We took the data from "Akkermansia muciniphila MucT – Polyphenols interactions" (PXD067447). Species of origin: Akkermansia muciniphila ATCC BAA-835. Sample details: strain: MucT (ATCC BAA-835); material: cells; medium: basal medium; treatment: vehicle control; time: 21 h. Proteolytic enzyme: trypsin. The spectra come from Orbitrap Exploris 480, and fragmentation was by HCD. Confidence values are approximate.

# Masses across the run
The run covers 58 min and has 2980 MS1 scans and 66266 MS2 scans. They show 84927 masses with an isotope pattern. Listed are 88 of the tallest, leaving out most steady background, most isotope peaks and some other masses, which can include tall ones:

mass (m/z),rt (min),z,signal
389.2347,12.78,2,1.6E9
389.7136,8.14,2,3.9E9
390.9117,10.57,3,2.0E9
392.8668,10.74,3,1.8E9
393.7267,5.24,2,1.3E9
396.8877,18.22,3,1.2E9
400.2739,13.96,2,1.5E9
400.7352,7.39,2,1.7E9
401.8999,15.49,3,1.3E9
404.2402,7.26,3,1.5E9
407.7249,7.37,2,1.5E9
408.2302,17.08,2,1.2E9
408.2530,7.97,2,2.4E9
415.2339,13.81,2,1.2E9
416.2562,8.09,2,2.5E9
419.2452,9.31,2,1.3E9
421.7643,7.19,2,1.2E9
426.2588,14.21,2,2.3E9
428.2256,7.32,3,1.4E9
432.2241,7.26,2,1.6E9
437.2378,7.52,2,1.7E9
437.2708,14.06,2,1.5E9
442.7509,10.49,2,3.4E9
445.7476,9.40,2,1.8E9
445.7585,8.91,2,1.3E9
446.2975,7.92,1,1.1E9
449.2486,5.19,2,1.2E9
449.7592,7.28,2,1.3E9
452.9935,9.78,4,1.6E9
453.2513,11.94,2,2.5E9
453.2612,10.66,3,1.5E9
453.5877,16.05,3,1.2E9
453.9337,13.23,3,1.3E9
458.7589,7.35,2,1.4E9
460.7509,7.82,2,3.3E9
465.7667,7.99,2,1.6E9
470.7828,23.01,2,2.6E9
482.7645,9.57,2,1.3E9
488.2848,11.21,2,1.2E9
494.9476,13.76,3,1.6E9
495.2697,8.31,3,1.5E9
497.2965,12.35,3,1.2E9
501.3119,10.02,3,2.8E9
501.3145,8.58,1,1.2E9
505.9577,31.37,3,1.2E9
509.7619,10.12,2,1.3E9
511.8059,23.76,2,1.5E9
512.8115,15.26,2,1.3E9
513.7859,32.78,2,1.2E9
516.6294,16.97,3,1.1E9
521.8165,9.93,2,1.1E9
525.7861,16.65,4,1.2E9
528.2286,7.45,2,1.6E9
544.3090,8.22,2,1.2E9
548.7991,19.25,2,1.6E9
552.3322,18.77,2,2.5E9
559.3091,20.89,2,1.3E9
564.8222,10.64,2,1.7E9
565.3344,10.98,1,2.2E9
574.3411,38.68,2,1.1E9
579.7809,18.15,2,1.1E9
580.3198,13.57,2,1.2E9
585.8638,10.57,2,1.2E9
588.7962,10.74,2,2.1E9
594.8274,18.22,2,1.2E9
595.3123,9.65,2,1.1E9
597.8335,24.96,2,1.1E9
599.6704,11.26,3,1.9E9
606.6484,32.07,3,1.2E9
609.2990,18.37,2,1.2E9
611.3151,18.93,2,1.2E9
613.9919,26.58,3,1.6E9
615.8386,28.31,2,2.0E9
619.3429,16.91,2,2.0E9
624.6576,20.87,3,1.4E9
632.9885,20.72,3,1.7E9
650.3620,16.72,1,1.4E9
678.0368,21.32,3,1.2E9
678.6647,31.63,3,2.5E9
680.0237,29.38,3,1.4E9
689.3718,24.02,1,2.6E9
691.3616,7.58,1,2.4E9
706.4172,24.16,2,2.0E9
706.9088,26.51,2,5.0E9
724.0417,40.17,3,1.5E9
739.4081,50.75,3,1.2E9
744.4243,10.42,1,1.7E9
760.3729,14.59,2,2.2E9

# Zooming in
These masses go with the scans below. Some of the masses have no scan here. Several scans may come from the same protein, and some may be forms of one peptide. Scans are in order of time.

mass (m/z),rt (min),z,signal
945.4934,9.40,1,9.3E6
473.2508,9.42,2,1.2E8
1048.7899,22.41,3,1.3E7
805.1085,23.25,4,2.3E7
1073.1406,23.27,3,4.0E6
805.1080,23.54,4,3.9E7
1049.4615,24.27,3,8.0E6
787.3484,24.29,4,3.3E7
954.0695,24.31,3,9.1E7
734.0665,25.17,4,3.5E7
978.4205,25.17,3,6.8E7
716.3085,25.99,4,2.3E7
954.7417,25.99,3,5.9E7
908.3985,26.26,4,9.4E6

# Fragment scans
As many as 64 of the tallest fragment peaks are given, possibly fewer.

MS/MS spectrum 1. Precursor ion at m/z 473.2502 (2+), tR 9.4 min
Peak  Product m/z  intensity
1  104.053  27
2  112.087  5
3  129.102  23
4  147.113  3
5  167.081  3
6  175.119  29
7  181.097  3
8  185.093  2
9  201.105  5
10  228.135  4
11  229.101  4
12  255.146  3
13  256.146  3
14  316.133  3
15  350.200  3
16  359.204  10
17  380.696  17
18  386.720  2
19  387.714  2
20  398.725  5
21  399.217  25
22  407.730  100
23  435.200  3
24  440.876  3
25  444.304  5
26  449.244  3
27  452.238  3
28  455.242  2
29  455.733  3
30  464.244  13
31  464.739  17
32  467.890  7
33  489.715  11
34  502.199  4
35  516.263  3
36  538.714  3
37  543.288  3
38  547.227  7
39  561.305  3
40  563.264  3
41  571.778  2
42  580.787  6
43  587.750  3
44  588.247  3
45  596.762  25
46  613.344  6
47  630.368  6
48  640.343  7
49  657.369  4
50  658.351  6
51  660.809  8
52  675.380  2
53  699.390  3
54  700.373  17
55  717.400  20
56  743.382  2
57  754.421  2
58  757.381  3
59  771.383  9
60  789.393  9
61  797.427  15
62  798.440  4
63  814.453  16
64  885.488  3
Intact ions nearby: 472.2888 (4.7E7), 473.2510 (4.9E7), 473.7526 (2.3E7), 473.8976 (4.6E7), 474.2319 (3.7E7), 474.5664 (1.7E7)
Match: MPSGEIRR - 99%
Labelled peaks: y1+ +R = 175.119; y3+ +IR = 444.304; y5+ +GE = 630.368; y6+ +S = 717.400; y6++ = 359.204; y7+ +P = 814.453; y7++ = 407.730; b2+ +MP = 229.101; b3+ +S = 316.133; b5+ +GE = 502.199; b7+ +IR = 771.383; y5-NH3+ = 613.344; y6-H2O+ = 699.390; y6-NH3+ = 700.373; y6-H2O++ = 350.200; y7-NH3+ = 797.427; y7-H2O++ = 398.725; y7-NH3++ = 399.217; a2+ = 201.105; a7+ = 743.382; precursor-H2O++ = 464.244; precursor-NH3++ = 464.739; PS-H2O internal = 167.081; PS internal = 185.093; PSGEIR internal = 640.343; immonium M = 104.053; immonium R-NH3 = 112.087

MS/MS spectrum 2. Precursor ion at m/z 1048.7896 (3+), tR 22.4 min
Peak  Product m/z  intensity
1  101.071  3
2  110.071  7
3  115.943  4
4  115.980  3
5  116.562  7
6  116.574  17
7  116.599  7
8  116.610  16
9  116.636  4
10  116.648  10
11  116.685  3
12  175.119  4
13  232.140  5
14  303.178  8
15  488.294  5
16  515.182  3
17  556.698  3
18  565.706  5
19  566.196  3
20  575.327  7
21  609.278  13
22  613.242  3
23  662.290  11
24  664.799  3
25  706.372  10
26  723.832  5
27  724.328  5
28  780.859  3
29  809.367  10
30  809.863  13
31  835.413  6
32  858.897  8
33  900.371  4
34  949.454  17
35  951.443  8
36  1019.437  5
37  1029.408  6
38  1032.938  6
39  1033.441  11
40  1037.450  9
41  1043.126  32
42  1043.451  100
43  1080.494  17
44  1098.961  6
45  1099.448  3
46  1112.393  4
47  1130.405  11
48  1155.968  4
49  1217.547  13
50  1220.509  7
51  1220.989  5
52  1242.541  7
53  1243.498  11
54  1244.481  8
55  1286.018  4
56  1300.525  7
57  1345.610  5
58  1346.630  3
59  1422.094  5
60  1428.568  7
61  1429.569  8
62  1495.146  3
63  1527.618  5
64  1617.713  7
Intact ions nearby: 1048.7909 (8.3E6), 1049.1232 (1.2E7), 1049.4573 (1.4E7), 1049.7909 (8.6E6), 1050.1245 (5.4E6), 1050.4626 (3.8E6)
Match: RFNEDCYCT(-18.01)IGQVGNTQH(+15.99)MNEMSGKAGR - 40%
Labelled peaks: y1+ +R = 175.119; y2+ +G = 232.140; y2++ = 116.574; y3+ +A = 303.178; y5+ +GK = 488.294; y6+ +S = 575.327; y7+ +M = 706.372; y8+ +E = 835.413; y9+ +N = 949.454; y10+ +M = 1080.494; b5+ = 662.290; b18++ = 1032.938; immonium Q = 101.071; immonium H = 110.071; b18++ iso1 = 1033.441

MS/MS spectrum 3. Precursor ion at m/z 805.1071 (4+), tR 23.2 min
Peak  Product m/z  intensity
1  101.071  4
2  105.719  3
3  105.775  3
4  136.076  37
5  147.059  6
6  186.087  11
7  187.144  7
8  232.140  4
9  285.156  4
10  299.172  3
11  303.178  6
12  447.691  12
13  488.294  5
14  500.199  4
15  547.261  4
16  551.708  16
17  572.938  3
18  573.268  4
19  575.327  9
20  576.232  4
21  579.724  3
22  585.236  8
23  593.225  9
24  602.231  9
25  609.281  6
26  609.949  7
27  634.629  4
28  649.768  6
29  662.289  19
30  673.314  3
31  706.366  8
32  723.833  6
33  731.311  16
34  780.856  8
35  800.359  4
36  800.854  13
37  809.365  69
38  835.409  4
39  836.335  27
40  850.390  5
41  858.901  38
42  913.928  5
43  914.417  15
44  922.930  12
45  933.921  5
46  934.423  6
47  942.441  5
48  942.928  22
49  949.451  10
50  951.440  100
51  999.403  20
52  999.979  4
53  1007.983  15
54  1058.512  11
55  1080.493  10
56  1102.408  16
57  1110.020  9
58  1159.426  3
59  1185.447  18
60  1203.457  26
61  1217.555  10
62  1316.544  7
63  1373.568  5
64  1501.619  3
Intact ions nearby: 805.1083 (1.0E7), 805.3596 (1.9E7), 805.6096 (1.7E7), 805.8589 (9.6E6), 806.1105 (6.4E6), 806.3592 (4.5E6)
Match: RFNEDC(+71.04)YCTIGQVGNTQHMNEMSGKAGR - 90%
Labelled peaks: y2+ +GR = 232.140; y3+ +A = 303.178; y5+ +GK = 488.294; y6+ +S = 575.327; y7+ +M = 706.366; y8+ +E = 835.409; y9+ +N = 949.451; y10+ +M = 1080.493; y11+ +H = 1217.555; y11++ = 609.281; y12++ +Q = 673.314; y13++ +T = 723.833; y14++ +N = 780.856; y15++ +G = 809.365; y16++ +V = 858.901; y16+++ = 572.938; y17++ +Q = 922.930; y18++ +G = 951.440; y18+++ = 634.629; y19++ +I = 1007.983; y20++ +T = 1058.512; y21++ +C = 1110.020; b4+ = 547.261; b5+ +D = 662.289; b6+ +C(+71.04) = 836.335; b7+ +Y = 999.403; b7++ = 500.199; b8+ +C = 1102.408; b8++ = 551.708; b9+ +T = 1203.457; b9++ = 602.231; b10+ +I = 1316.544; b11+ +G = 1373.568; b12+ +Q = 1501.619; b13++ +V = 800.854; y15-H2O++ = 800.359; y16-NH3++ = 850.390; y17-H2O++ = 913.928; y17-NH3++ = 914.417; y18-H2O++ = 942.441; y18-NH3++ = 942.928; b9-H2O+ = 1185.447; b9-H2O++ = 593.225; b10-H2O++ = 649.768; GQ internal = 186.087; GQV internal = 285.156; IGQ internal = 299.172; immonium Q = 101.071; immonium Y = 136.076; y16+++ iso1 = 573.268

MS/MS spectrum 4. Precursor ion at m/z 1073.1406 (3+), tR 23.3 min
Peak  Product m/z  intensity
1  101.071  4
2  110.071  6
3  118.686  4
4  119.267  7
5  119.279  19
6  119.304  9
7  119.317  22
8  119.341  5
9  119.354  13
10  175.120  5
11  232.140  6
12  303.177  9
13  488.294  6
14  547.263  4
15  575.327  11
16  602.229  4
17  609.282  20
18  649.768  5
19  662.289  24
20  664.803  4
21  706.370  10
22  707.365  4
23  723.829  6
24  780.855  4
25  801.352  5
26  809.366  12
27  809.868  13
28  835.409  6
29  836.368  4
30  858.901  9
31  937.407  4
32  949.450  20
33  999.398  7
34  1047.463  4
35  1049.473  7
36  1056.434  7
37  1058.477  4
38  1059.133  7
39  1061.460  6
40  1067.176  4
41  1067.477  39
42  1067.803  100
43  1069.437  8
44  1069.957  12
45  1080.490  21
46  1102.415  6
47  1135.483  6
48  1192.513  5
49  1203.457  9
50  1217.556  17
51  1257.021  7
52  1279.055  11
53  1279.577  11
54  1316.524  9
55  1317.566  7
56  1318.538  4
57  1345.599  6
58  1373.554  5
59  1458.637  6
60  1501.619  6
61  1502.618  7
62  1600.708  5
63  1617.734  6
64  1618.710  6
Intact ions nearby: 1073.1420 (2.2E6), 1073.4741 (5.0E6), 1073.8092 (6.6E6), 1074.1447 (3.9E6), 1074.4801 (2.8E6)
Same neutral mass as scan 3, in a different charge state and at about the same time. Shared peaks include scan 3's y9+, y10+, y11+, y11++, y13++, y14++, y15++ and y16++.
Match: RFNEDC(+71.04)YCTIGQVGNTQHMNEMSGKAGR - 75%
Labelled peaks: y1+ +R = 175.120; y2+ +G = 232.140; y3+ +A = 303.177; y5+ +GK = 488.294; y6+ +S = 575.327; y7+ +M = 706.370; y8+ +E = 835.409; y9+ +N = 949.450; y10+ +M = 1080.490; y11+ +H = 1217.556; y11++ = 609.282; y12+ +Q = 1345.599; y13++ +T = 723.829; y14++ +N = 780.855; y15+ +G = 1617.734; y15++ = 809.366; y16++ +V = 858.901; b4+ = 547.263; b5+ +D = 662.289; b7+ +C(+71.04)Y = 999.398; b8+ +C = 1102.415; b9+ +T = 1203.457; b9++ = 602.229; b10+ +I = 1316.524; b11+ +G = 1373.554; b12+ +Q = 1501.619; b13+ +V = 1600.708; y12-NH3++ = 664.803; b10-H2O++ = 649.768; precursor-NH3+++ = 1067.477; immonium Q = 101.071; immonium H = 110.071; y15++ iso1 = 809.868; precursor-NH3+++ iso1 = 1067.803; b12+ iso1 = 1502.618

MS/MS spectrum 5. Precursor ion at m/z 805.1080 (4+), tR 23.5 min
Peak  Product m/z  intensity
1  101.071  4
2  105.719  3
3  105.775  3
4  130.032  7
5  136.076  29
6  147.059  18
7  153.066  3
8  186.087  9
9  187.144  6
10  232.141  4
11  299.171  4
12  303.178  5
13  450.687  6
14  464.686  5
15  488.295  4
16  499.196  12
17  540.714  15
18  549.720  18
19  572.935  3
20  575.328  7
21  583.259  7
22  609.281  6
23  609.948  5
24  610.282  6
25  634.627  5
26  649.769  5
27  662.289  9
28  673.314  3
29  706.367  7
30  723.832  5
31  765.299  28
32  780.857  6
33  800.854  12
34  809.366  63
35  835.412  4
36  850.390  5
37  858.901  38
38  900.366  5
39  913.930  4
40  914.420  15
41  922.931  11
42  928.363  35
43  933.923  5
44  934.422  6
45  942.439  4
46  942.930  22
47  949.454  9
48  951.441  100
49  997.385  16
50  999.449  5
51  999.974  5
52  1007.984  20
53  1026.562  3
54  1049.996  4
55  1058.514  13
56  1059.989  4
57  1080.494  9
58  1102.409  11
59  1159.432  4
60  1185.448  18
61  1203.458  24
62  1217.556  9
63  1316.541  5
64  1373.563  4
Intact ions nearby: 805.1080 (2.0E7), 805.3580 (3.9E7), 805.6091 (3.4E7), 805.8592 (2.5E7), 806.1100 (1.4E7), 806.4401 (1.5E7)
Same precursor as scan 3 and at about the same time. A modification may sit on another residue here, which would move the fragments between the two sites. The peaks in common include scan 3's y15++, y16++, y16+++, y17++, y18++, y18+++, y19++ and y20++.
Match: RFNEDCYC(+71.04)TIGQVGNTQHMNEMSGKAGR - 90%
Labelled peaks: y2+ +GR = 232.141; y3+ +A = 303.178; y5+ +GK = 488.295; y6+ +S = 575.328; y7+ +M = 706.367; y8+ +E = 835.412; y9+ +N = 949.454; y10+ +M = 1080.494; y11+ +H = 1217.556; y11++ = 609.281; y12++ +Q = 673.314; y13++ +T = 723.832; y14++ +N = 780.857; y15++ +G = 809.366; y16++ +V = 858.901; y16+++ = 572.935; y17++ +Q = 922.931; y18++ +G = 951.441; y18+++ = 634.627; y19++ +I = 1007.984; y20++ +T = 1058.514; b5+ = 662.289; b6+ +C = 765.299; b7+ +Y = 928.363; b7++ = 464.686; b8+ +C(+71.04) = 1102.409; b9+ +T = 1203.458; b10+ +I = 1316.541; b11+ +G = 1373.563; b13++ +QV = 800.854; y16-NH3++ = 850.390; y17-H2O++ = 913.930; y17-NH3++ = 914.420; y18-H2O++ = 942.439; y18-NH3++ = 942.930; y20-NH3++ = 1049.996; b9-H2O+ = 1185.448; b10-H2O++ = 649.769; a7+ = 900.366; GQ internal = 186.087; IGQ internal = 299.171; immonium Q = 101.071; immonium Y = 136.076

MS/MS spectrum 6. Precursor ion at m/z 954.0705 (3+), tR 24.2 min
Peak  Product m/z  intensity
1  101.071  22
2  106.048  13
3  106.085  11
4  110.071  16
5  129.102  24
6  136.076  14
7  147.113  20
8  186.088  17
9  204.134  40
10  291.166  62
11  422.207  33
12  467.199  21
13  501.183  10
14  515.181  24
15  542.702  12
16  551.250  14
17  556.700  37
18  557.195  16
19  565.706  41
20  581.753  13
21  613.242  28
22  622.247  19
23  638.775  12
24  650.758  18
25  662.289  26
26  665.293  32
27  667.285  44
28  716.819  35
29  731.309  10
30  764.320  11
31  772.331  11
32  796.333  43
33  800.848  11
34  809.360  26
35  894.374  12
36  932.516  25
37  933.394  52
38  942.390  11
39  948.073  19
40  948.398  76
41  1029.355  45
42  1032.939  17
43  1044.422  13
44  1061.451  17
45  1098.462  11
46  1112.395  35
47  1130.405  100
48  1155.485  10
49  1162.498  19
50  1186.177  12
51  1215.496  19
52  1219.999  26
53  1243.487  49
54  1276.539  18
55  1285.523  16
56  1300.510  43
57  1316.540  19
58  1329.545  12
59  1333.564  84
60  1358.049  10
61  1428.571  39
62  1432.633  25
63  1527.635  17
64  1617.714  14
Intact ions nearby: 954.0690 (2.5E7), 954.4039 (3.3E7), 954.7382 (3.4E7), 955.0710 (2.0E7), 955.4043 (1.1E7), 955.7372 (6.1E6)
Match: RFNEDCYCT(-18.01)IGQVGNTQH(+15.99)MNEMSGK - 35%
Labelled peaks: y1+ +K = 147.113; y2+ +G = 204.134; y3+ +S = 291.166; y4+ +M = 422.207; y5+ +E = 551.250; y6+ +N = 665.293; y7+ +M = 796.333; b5+ = 662.289; b18++ = 1032.939; b19++ +M = 1098.462; b20++ +N = 1155.485; b21++ +E = 1219.999; b22++ +M = 1285.523; y1-H2O+ = 129.102; precursor-H2O+++ = 948.073; precursor-NH3+++ = 948.398; immonium Q = 101.071; immonium H = 110.071; immonium Y = 136.076

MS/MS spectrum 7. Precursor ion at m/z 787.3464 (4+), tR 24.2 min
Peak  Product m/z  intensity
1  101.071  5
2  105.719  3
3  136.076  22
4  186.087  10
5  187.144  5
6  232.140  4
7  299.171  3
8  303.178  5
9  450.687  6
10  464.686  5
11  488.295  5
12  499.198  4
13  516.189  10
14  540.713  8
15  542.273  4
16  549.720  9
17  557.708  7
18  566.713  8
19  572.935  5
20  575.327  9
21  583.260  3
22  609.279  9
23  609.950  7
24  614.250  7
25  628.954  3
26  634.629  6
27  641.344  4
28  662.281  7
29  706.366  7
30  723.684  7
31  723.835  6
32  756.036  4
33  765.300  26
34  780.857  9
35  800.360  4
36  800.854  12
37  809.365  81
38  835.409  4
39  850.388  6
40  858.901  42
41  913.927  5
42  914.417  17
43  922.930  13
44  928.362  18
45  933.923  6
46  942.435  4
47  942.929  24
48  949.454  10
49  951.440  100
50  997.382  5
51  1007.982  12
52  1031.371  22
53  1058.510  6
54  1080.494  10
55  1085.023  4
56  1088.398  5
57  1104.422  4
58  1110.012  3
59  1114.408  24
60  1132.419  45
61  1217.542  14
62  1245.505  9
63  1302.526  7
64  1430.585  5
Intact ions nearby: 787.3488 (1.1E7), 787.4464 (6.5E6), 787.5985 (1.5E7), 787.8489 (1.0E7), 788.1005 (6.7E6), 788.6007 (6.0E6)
Relative to scan 3, this peptide measures about 71.04 Da lighter. Recurring here: that scan's y16++, y16+++, y17++, y18++, y18+++, y19++, y20++ and y21++. Shifted by that mass, divided by the ion's charge: scan 3's b6+ to 765.300, b7+ to 928.362, b7++ to 464.686, b8+ to 1031.371, b8++ to 516.189.
Match: RFNEDCYCTIGQVGNTQHMNEMSGKAGR - 99%
Labelled peaks: y2+ +GR = 232.140; y3+ +A = 303.178; y5+ +GK = 488.295; y6+ +S = 575.327; y7+ +M = 706.366; y8+ +E = 835.409; y9+ +N = 949.454; y10+ +M = 1080.494; y11+ +H = 1217.542; y11++ = 609.279; y13++ +TQ = 723.835; y14++ +N = 780.857; y15++ +G = 809.365; y16++ +V = 858.901; y16+++ = 572.935; y17++ +Q = 922.930; y18++ +G = 951.440; y18+++ = 634.629; y19++ +I = 1007.982; y20++ +T = 1058.510; y21++ +C = 1110.012; b6+ = 765.300; b7+ +Y = 928.362; b7++ = 464.686; b8+ +C = 1031.371; b8++ = 516.189; b9+ +T = 1132.419; b9++ = 566.713; b10+ +I = 1245.505; b11+ +G = 1302.526; b12+ +Q = 1430.585; y15-H2O++ = 800.360; y15-NH3++ = 800.854; y16-NH3++ = 850.388; y17-H2O++ = 913.927; y17-NH3++ = 914.417; y18-H2O++ = 942.435; y18-NH3++ = 942.929; b9-H2O+ = 1114.408; b9-H2O++ = 557.708; b10-H2O++ = 614.250; a9+ = 1104.422; GQ internal = 186.087; IGQ internal = 299.171; immonium Q = 101.071; immonium Y = 136.076

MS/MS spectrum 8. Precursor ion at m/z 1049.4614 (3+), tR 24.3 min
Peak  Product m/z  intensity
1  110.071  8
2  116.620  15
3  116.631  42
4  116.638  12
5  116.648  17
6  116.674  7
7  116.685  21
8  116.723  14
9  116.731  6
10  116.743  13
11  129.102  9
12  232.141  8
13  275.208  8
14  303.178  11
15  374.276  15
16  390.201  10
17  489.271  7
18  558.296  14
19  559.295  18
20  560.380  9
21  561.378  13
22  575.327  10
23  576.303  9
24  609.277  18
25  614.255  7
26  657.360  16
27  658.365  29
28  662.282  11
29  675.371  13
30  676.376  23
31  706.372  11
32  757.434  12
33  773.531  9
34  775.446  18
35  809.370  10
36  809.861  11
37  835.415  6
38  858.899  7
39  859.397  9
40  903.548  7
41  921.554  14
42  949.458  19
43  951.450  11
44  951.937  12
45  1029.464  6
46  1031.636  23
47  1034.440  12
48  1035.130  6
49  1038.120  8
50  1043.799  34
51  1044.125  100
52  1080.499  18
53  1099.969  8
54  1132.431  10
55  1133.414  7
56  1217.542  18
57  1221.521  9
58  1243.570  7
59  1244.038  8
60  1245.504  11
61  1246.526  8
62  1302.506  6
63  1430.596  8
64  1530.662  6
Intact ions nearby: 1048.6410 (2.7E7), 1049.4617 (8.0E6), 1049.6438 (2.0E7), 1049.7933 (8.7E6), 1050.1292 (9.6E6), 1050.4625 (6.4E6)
Same neutral mass as scan 7, in a different charge state and at about the same time. Recurring here: that scan's y8+, y9+, y10+, y11+, y11++, y15++, y16++ and y18++.
Match: RFNEDCYCTIGQVGNTQHMNEMSGKAGR - 99%
Labelled peaks: y2+ +GR = 232.141; y3+ +A = 303.178; y6+ +SGK = 575.327; y7+ +M = 706.372; y8+ +E = 835.415; y9+ +N = 949.458; y10+ +M = 1080.499; y11+ +H = 1217.542; y11++ = 609.277; y15++ = 809.370; y16++ +V = 858.899; y18++ +GQ = 951.450; b5+ = 662.282; b9+ = 1132.431; b10+ +I = 1245.504; b11+ +G = 1302.506; b12+ +Q = 1430.596; y6-NH3+ = 558.296; b10-H2O++ = 614.255; precursor-NH3+++ = 1043.799; immonium H = 110.071; y16++ iso1 = 859.397; precursor-NH3+++ iso1 = 1044.125

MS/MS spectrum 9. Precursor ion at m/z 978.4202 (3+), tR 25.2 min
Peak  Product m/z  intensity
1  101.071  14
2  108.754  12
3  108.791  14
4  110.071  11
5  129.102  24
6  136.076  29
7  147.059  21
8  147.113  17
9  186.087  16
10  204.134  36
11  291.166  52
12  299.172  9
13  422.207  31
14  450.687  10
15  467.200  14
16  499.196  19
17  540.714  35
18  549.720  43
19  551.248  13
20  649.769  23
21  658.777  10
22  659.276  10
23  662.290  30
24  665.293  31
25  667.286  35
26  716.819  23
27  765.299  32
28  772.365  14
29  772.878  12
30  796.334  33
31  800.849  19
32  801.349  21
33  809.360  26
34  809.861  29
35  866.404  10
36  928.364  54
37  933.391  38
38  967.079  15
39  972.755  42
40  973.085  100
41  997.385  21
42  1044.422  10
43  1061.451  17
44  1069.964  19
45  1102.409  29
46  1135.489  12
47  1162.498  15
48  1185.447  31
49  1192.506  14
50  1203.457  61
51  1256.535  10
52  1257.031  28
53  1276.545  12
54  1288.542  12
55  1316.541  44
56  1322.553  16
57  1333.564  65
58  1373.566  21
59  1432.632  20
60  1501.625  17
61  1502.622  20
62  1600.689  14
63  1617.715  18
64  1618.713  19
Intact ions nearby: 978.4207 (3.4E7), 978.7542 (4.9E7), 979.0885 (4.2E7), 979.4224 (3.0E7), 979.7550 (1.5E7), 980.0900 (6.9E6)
Against scan 3, the neutral mass is about 284.16 Da lighter. The peaks in common include that scan's b5+, b8+, b9+, b10+, b11+, b12+ and b13++. Moved by the same mass: that scan's y5+ to 204.134 (y2+ here), y6+ to 291.166 (y3+ here), y7+ to 422.207 (y4+ here), y8+ to 551.248 (y5+ here), y9+ to 665.293 (y6+ here).
Match: RFNEDCYC(+71.04)TIGQVGNTQHMNEMSGK - 90%
Labelled peaks: y1+ +K = 147.113; y2+ +G = 204.134; y3+ +S = 291.166; y4+ +M = 422.207; y5+ +E = 551.248; y6+ +N = 665.293; y7+ +M = 796.334; y8+ +H = 933.391; y8++ = 467.200; y9+ +Q = 1061.451; y10+ +T = 1162.498; y11+ +N = 1276.545; y12+ +G = 1333.564; y12++ = 667.286; y13+ +V = 1432.632; y13++ = 716.819; y15+ +GQ = 1617.715; y15++ = 809.360; b5+ = 662.290; b6+ +C = 765.299; b7+ +Y = 928.364; b8+ +C(+71.04) = 1102.409; b9+ +T = 1203.457; b10+ +I = 1316.541; b10++ = 658.777; b11+ +G = 1373.566; b12+ +Q = 1501.625; b13+ +V = 1600.689; b13++ = 800.849; b21++ = 1256.535; y1-H2O+ = 129.102; y9-NH3+ = 1044.422; b9-H2O+ = 1185.447; b10-H2O++ = 649.769; a10+ = 1288.542; GQ internal = 186.087; IGQ internal = 299.172; immonium Q = 101.071; immonium H = 110.071; immonium Y = 136.076; b10++ iso1 = 659.276; b13++ iso1 = 801.349; y15++ iso1 = 809.861; b21++ iso1 = 1257.031; b12+ iso1 = 1502.622; y15+ iso1 = 1618.713

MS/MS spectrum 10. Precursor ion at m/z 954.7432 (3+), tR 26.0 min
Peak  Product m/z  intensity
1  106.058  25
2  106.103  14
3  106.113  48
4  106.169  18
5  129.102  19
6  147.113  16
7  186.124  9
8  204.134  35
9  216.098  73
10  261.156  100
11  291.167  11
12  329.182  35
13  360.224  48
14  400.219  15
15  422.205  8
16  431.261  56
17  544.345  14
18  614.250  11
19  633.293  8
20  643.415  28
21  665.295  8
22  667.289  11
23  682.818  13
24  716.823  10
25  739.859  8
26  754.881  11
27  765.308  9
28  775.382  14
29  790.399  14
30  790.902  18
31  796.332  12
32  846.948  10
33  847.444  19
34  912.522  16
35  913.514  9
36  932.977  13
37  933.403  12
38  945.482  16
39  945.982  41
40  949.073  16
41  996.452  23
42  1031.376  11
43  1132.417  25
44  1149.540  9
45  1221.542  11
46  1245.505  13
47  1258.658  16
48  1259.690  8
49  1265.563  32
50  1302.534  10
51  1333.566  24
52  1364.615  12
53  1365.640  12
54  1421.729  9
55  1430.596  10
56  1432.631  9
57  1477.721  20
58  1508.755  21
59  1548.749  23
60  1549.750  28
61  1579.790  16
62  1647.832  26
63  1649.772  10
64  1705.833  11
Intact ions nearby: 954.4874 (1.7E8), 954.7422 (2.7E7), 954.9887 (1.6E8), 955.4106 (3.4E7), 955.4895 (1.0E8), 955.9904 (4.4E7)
Compared with scan 9, this peptide measures about 71.03 Da lighter. The peaks in common include that scan's y4+, y6+, y7+, y8+, y12+, y12++, y13+ and y13++. Moved by the same mass: that scan's b8+ to 1031.376, b9+ to 1132.417, b10+ to 1245.505, b11+ to 1302.534, b12+ to 1430.596.
Match: RFNEDCYCTIGQVGNTQHMNEMSGK - 99%
Labelled peaks: y1+ +K = 147.113; y2+ +G = 204.134; y3+ +S = 291.167; y4+ +M = 422.205; y6+ +NE = 665.295; y7+ +M = 796.332; y8+ +H = 933.403; y12+ = 1333.566; y12++ = 667.289; y13+ +V = 1432.631; y13++ = 716.823; b6+ = 765.308; b8+ +YC = 1031.376; b9+ +T = 1132.417; b10+ +I = 1245.505; b11+ +G = 1302.534; b12+ +Q = 1430.596; y1-H2O+ = 129.102; y2-H2O+ = 186.124; b10-H2O++ = 614.250; precursor-NH3+++ = 949.073
Apparently also in the isolation window: TNIASYSCRPGDVIAVGGK/2 at m/z 954.49, with b2+ = 216.098; y3+ = 261.156; b3+ = 329.182; y4+ = 360.224; b4+ = 400.219; y5+ = 431.261; y6+ = 544.345; y7+ = 643.415; y10+ = 912.522; y13+ = 1258.658; b12+ = 1265.563; y14+ = 1421.729; b14+ = 1477.721; y15+ = 1508.755; b15+ = 1548.749; y16+ = 1579.790

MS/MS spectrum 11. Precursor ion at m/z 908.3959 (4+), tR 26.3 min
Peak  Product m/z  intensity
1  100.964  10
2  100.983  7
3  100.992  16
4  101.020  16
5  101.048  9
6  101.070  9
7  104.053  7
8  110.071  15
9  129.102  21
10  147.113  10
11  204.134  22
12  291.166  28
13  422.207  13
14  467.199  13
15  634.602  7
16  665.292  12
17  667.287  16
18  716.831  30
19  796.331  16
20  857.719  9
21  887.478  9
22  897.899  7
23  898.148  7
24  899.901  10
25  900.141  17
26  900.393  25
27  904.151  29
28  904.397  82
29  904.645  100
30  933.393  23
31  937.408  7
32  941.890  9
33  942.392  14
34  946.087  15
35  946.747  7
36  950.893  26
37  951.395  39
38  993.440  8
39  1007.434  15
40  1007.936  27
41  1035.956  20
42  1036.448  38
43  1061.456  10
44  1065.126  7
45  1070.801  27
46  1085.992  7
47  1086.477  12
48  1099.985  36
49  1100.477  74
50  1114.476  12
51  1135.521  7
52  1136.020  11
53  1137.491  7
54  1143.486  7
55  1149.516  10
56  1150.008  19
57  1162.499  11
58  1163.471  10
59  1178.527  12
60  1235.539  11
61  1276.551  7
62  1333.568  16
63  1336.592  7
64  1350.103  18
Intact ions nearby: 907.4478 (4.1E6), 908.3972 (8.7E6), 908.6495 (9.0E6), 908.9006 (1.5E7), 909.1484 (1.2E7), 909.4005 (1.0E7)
Match: M(+15.99)PSGEIRRFNEDCYCT(-18.01)IGQVGNTQHMNEMSGK - 10%; M(+15.99)PSGEIRRFNE(-18.01)DCYCTIGQVGNTQHMNEMSGK - 5%; M(+15.99)PSGE(-18.01)IRRFNEDCYCTIGQVGNTQHMNEMSGK - 5%; M(+15.99)PS(-18.01)GEIRRFNEDCYCTIGQVGNTQHMNEMSGK - 5%
Labelled peaks, assuming the first: y1+ +K = 147.113; y2+ +G = 204.134; y3+ +S = 291.166; y4+ +M = 422.207; y6+ +NE = 665.292; y7+ +M = 796.331; y8+ +H = 933.393; y8++ = 467.199; y9+ +Q = 1061.456; y10+ +T = 1162.499; y11+ +N = 1276.551; y12+ +G = 1333.568; y12++ = 667.287; y29+++ = 1100.477; b16++ = 950.893; b17++ +I = 1007.434; b18++ +G = 1035.956; b19++ +Q = 1099.985; b20++ +V = 1149.516; y1-H2O+ = 129.102; b16-H2O++ = 941.890; immonium Q = 101.070; immonium M = 104.053; immonium H = 110.071; b16-H2O++ iso1 = 942.392; b16++ iso1 = 951.395; b17++ iso1 = 1007.936; b20++ iso1 = 1150.008

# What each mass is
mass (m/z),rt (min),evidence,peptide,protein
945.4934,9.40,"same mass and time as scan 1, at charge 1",MPSGEIRR,rplB
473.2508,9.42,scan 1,MPSGEIRR,rplB
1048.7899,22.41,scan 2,RFNEDCYCT(-18.01)IGQVGNTQH(+15.99)MNEMSGKAGR (only a guess),"rplB, if the peptide is right"
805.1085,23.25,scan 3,RFNEDC(+71.04)YCTIGQVGNTQHMNEMSGKAGR,rplB
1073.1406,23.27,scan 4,RFNEDC(+71.04)YCTIGQVGNTQHMNEMSGKAGR (uncertain),"rplB, if the peptide is right"
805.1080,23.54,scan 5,RFNEDCYC(+71.04)TIGQVGNTQHMNEMSGKAGR,rplB
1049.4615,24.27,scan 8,RFNEDCYCTIGQVGNTQHMNEMSGKAGR,rplB
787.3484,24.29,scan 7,RFNEDCYCTIGQVGNTQHMNEMSGKAGR,rplB
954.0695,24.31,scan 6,RFNEDCYCT(-18.01)IGQVGNTQH(+15.99)MNEMSGK (only a guess),"rplB, if the peptide is right"
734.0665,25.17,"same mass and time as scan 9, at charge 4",RFNEDCYC(+71.04)TIGQVGNTQHMNEMSGK,rplB
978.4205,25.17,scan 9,RFNEDCYC(+71.04)TIGQVGNTQHMNEMSGK,rplB
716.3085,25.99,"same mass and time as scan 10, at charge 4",RFNEDCYCTIGQVGNTQHMNEMSGK,rplB
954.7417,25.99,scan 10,RFNEDCYCTIGQVGNTQHMNEMSGK,rplB
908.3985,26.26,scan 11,M(+15.99)PSGEIRRFNEDCYCT(-18.01)IGQVGNTQHMNEMSGK (only a guess),"rplB, if the peptide is right"

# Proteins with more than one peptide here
- Scans 1, 3, 5, 7, 8, 9 and 10: 3 peptides of Large ribosomal subunit protein uL2 (rplB, B2UMT7). These scans cover residues 176-210 of its 278 residues. Scans 2, 4, 6 and 11 may belong here too.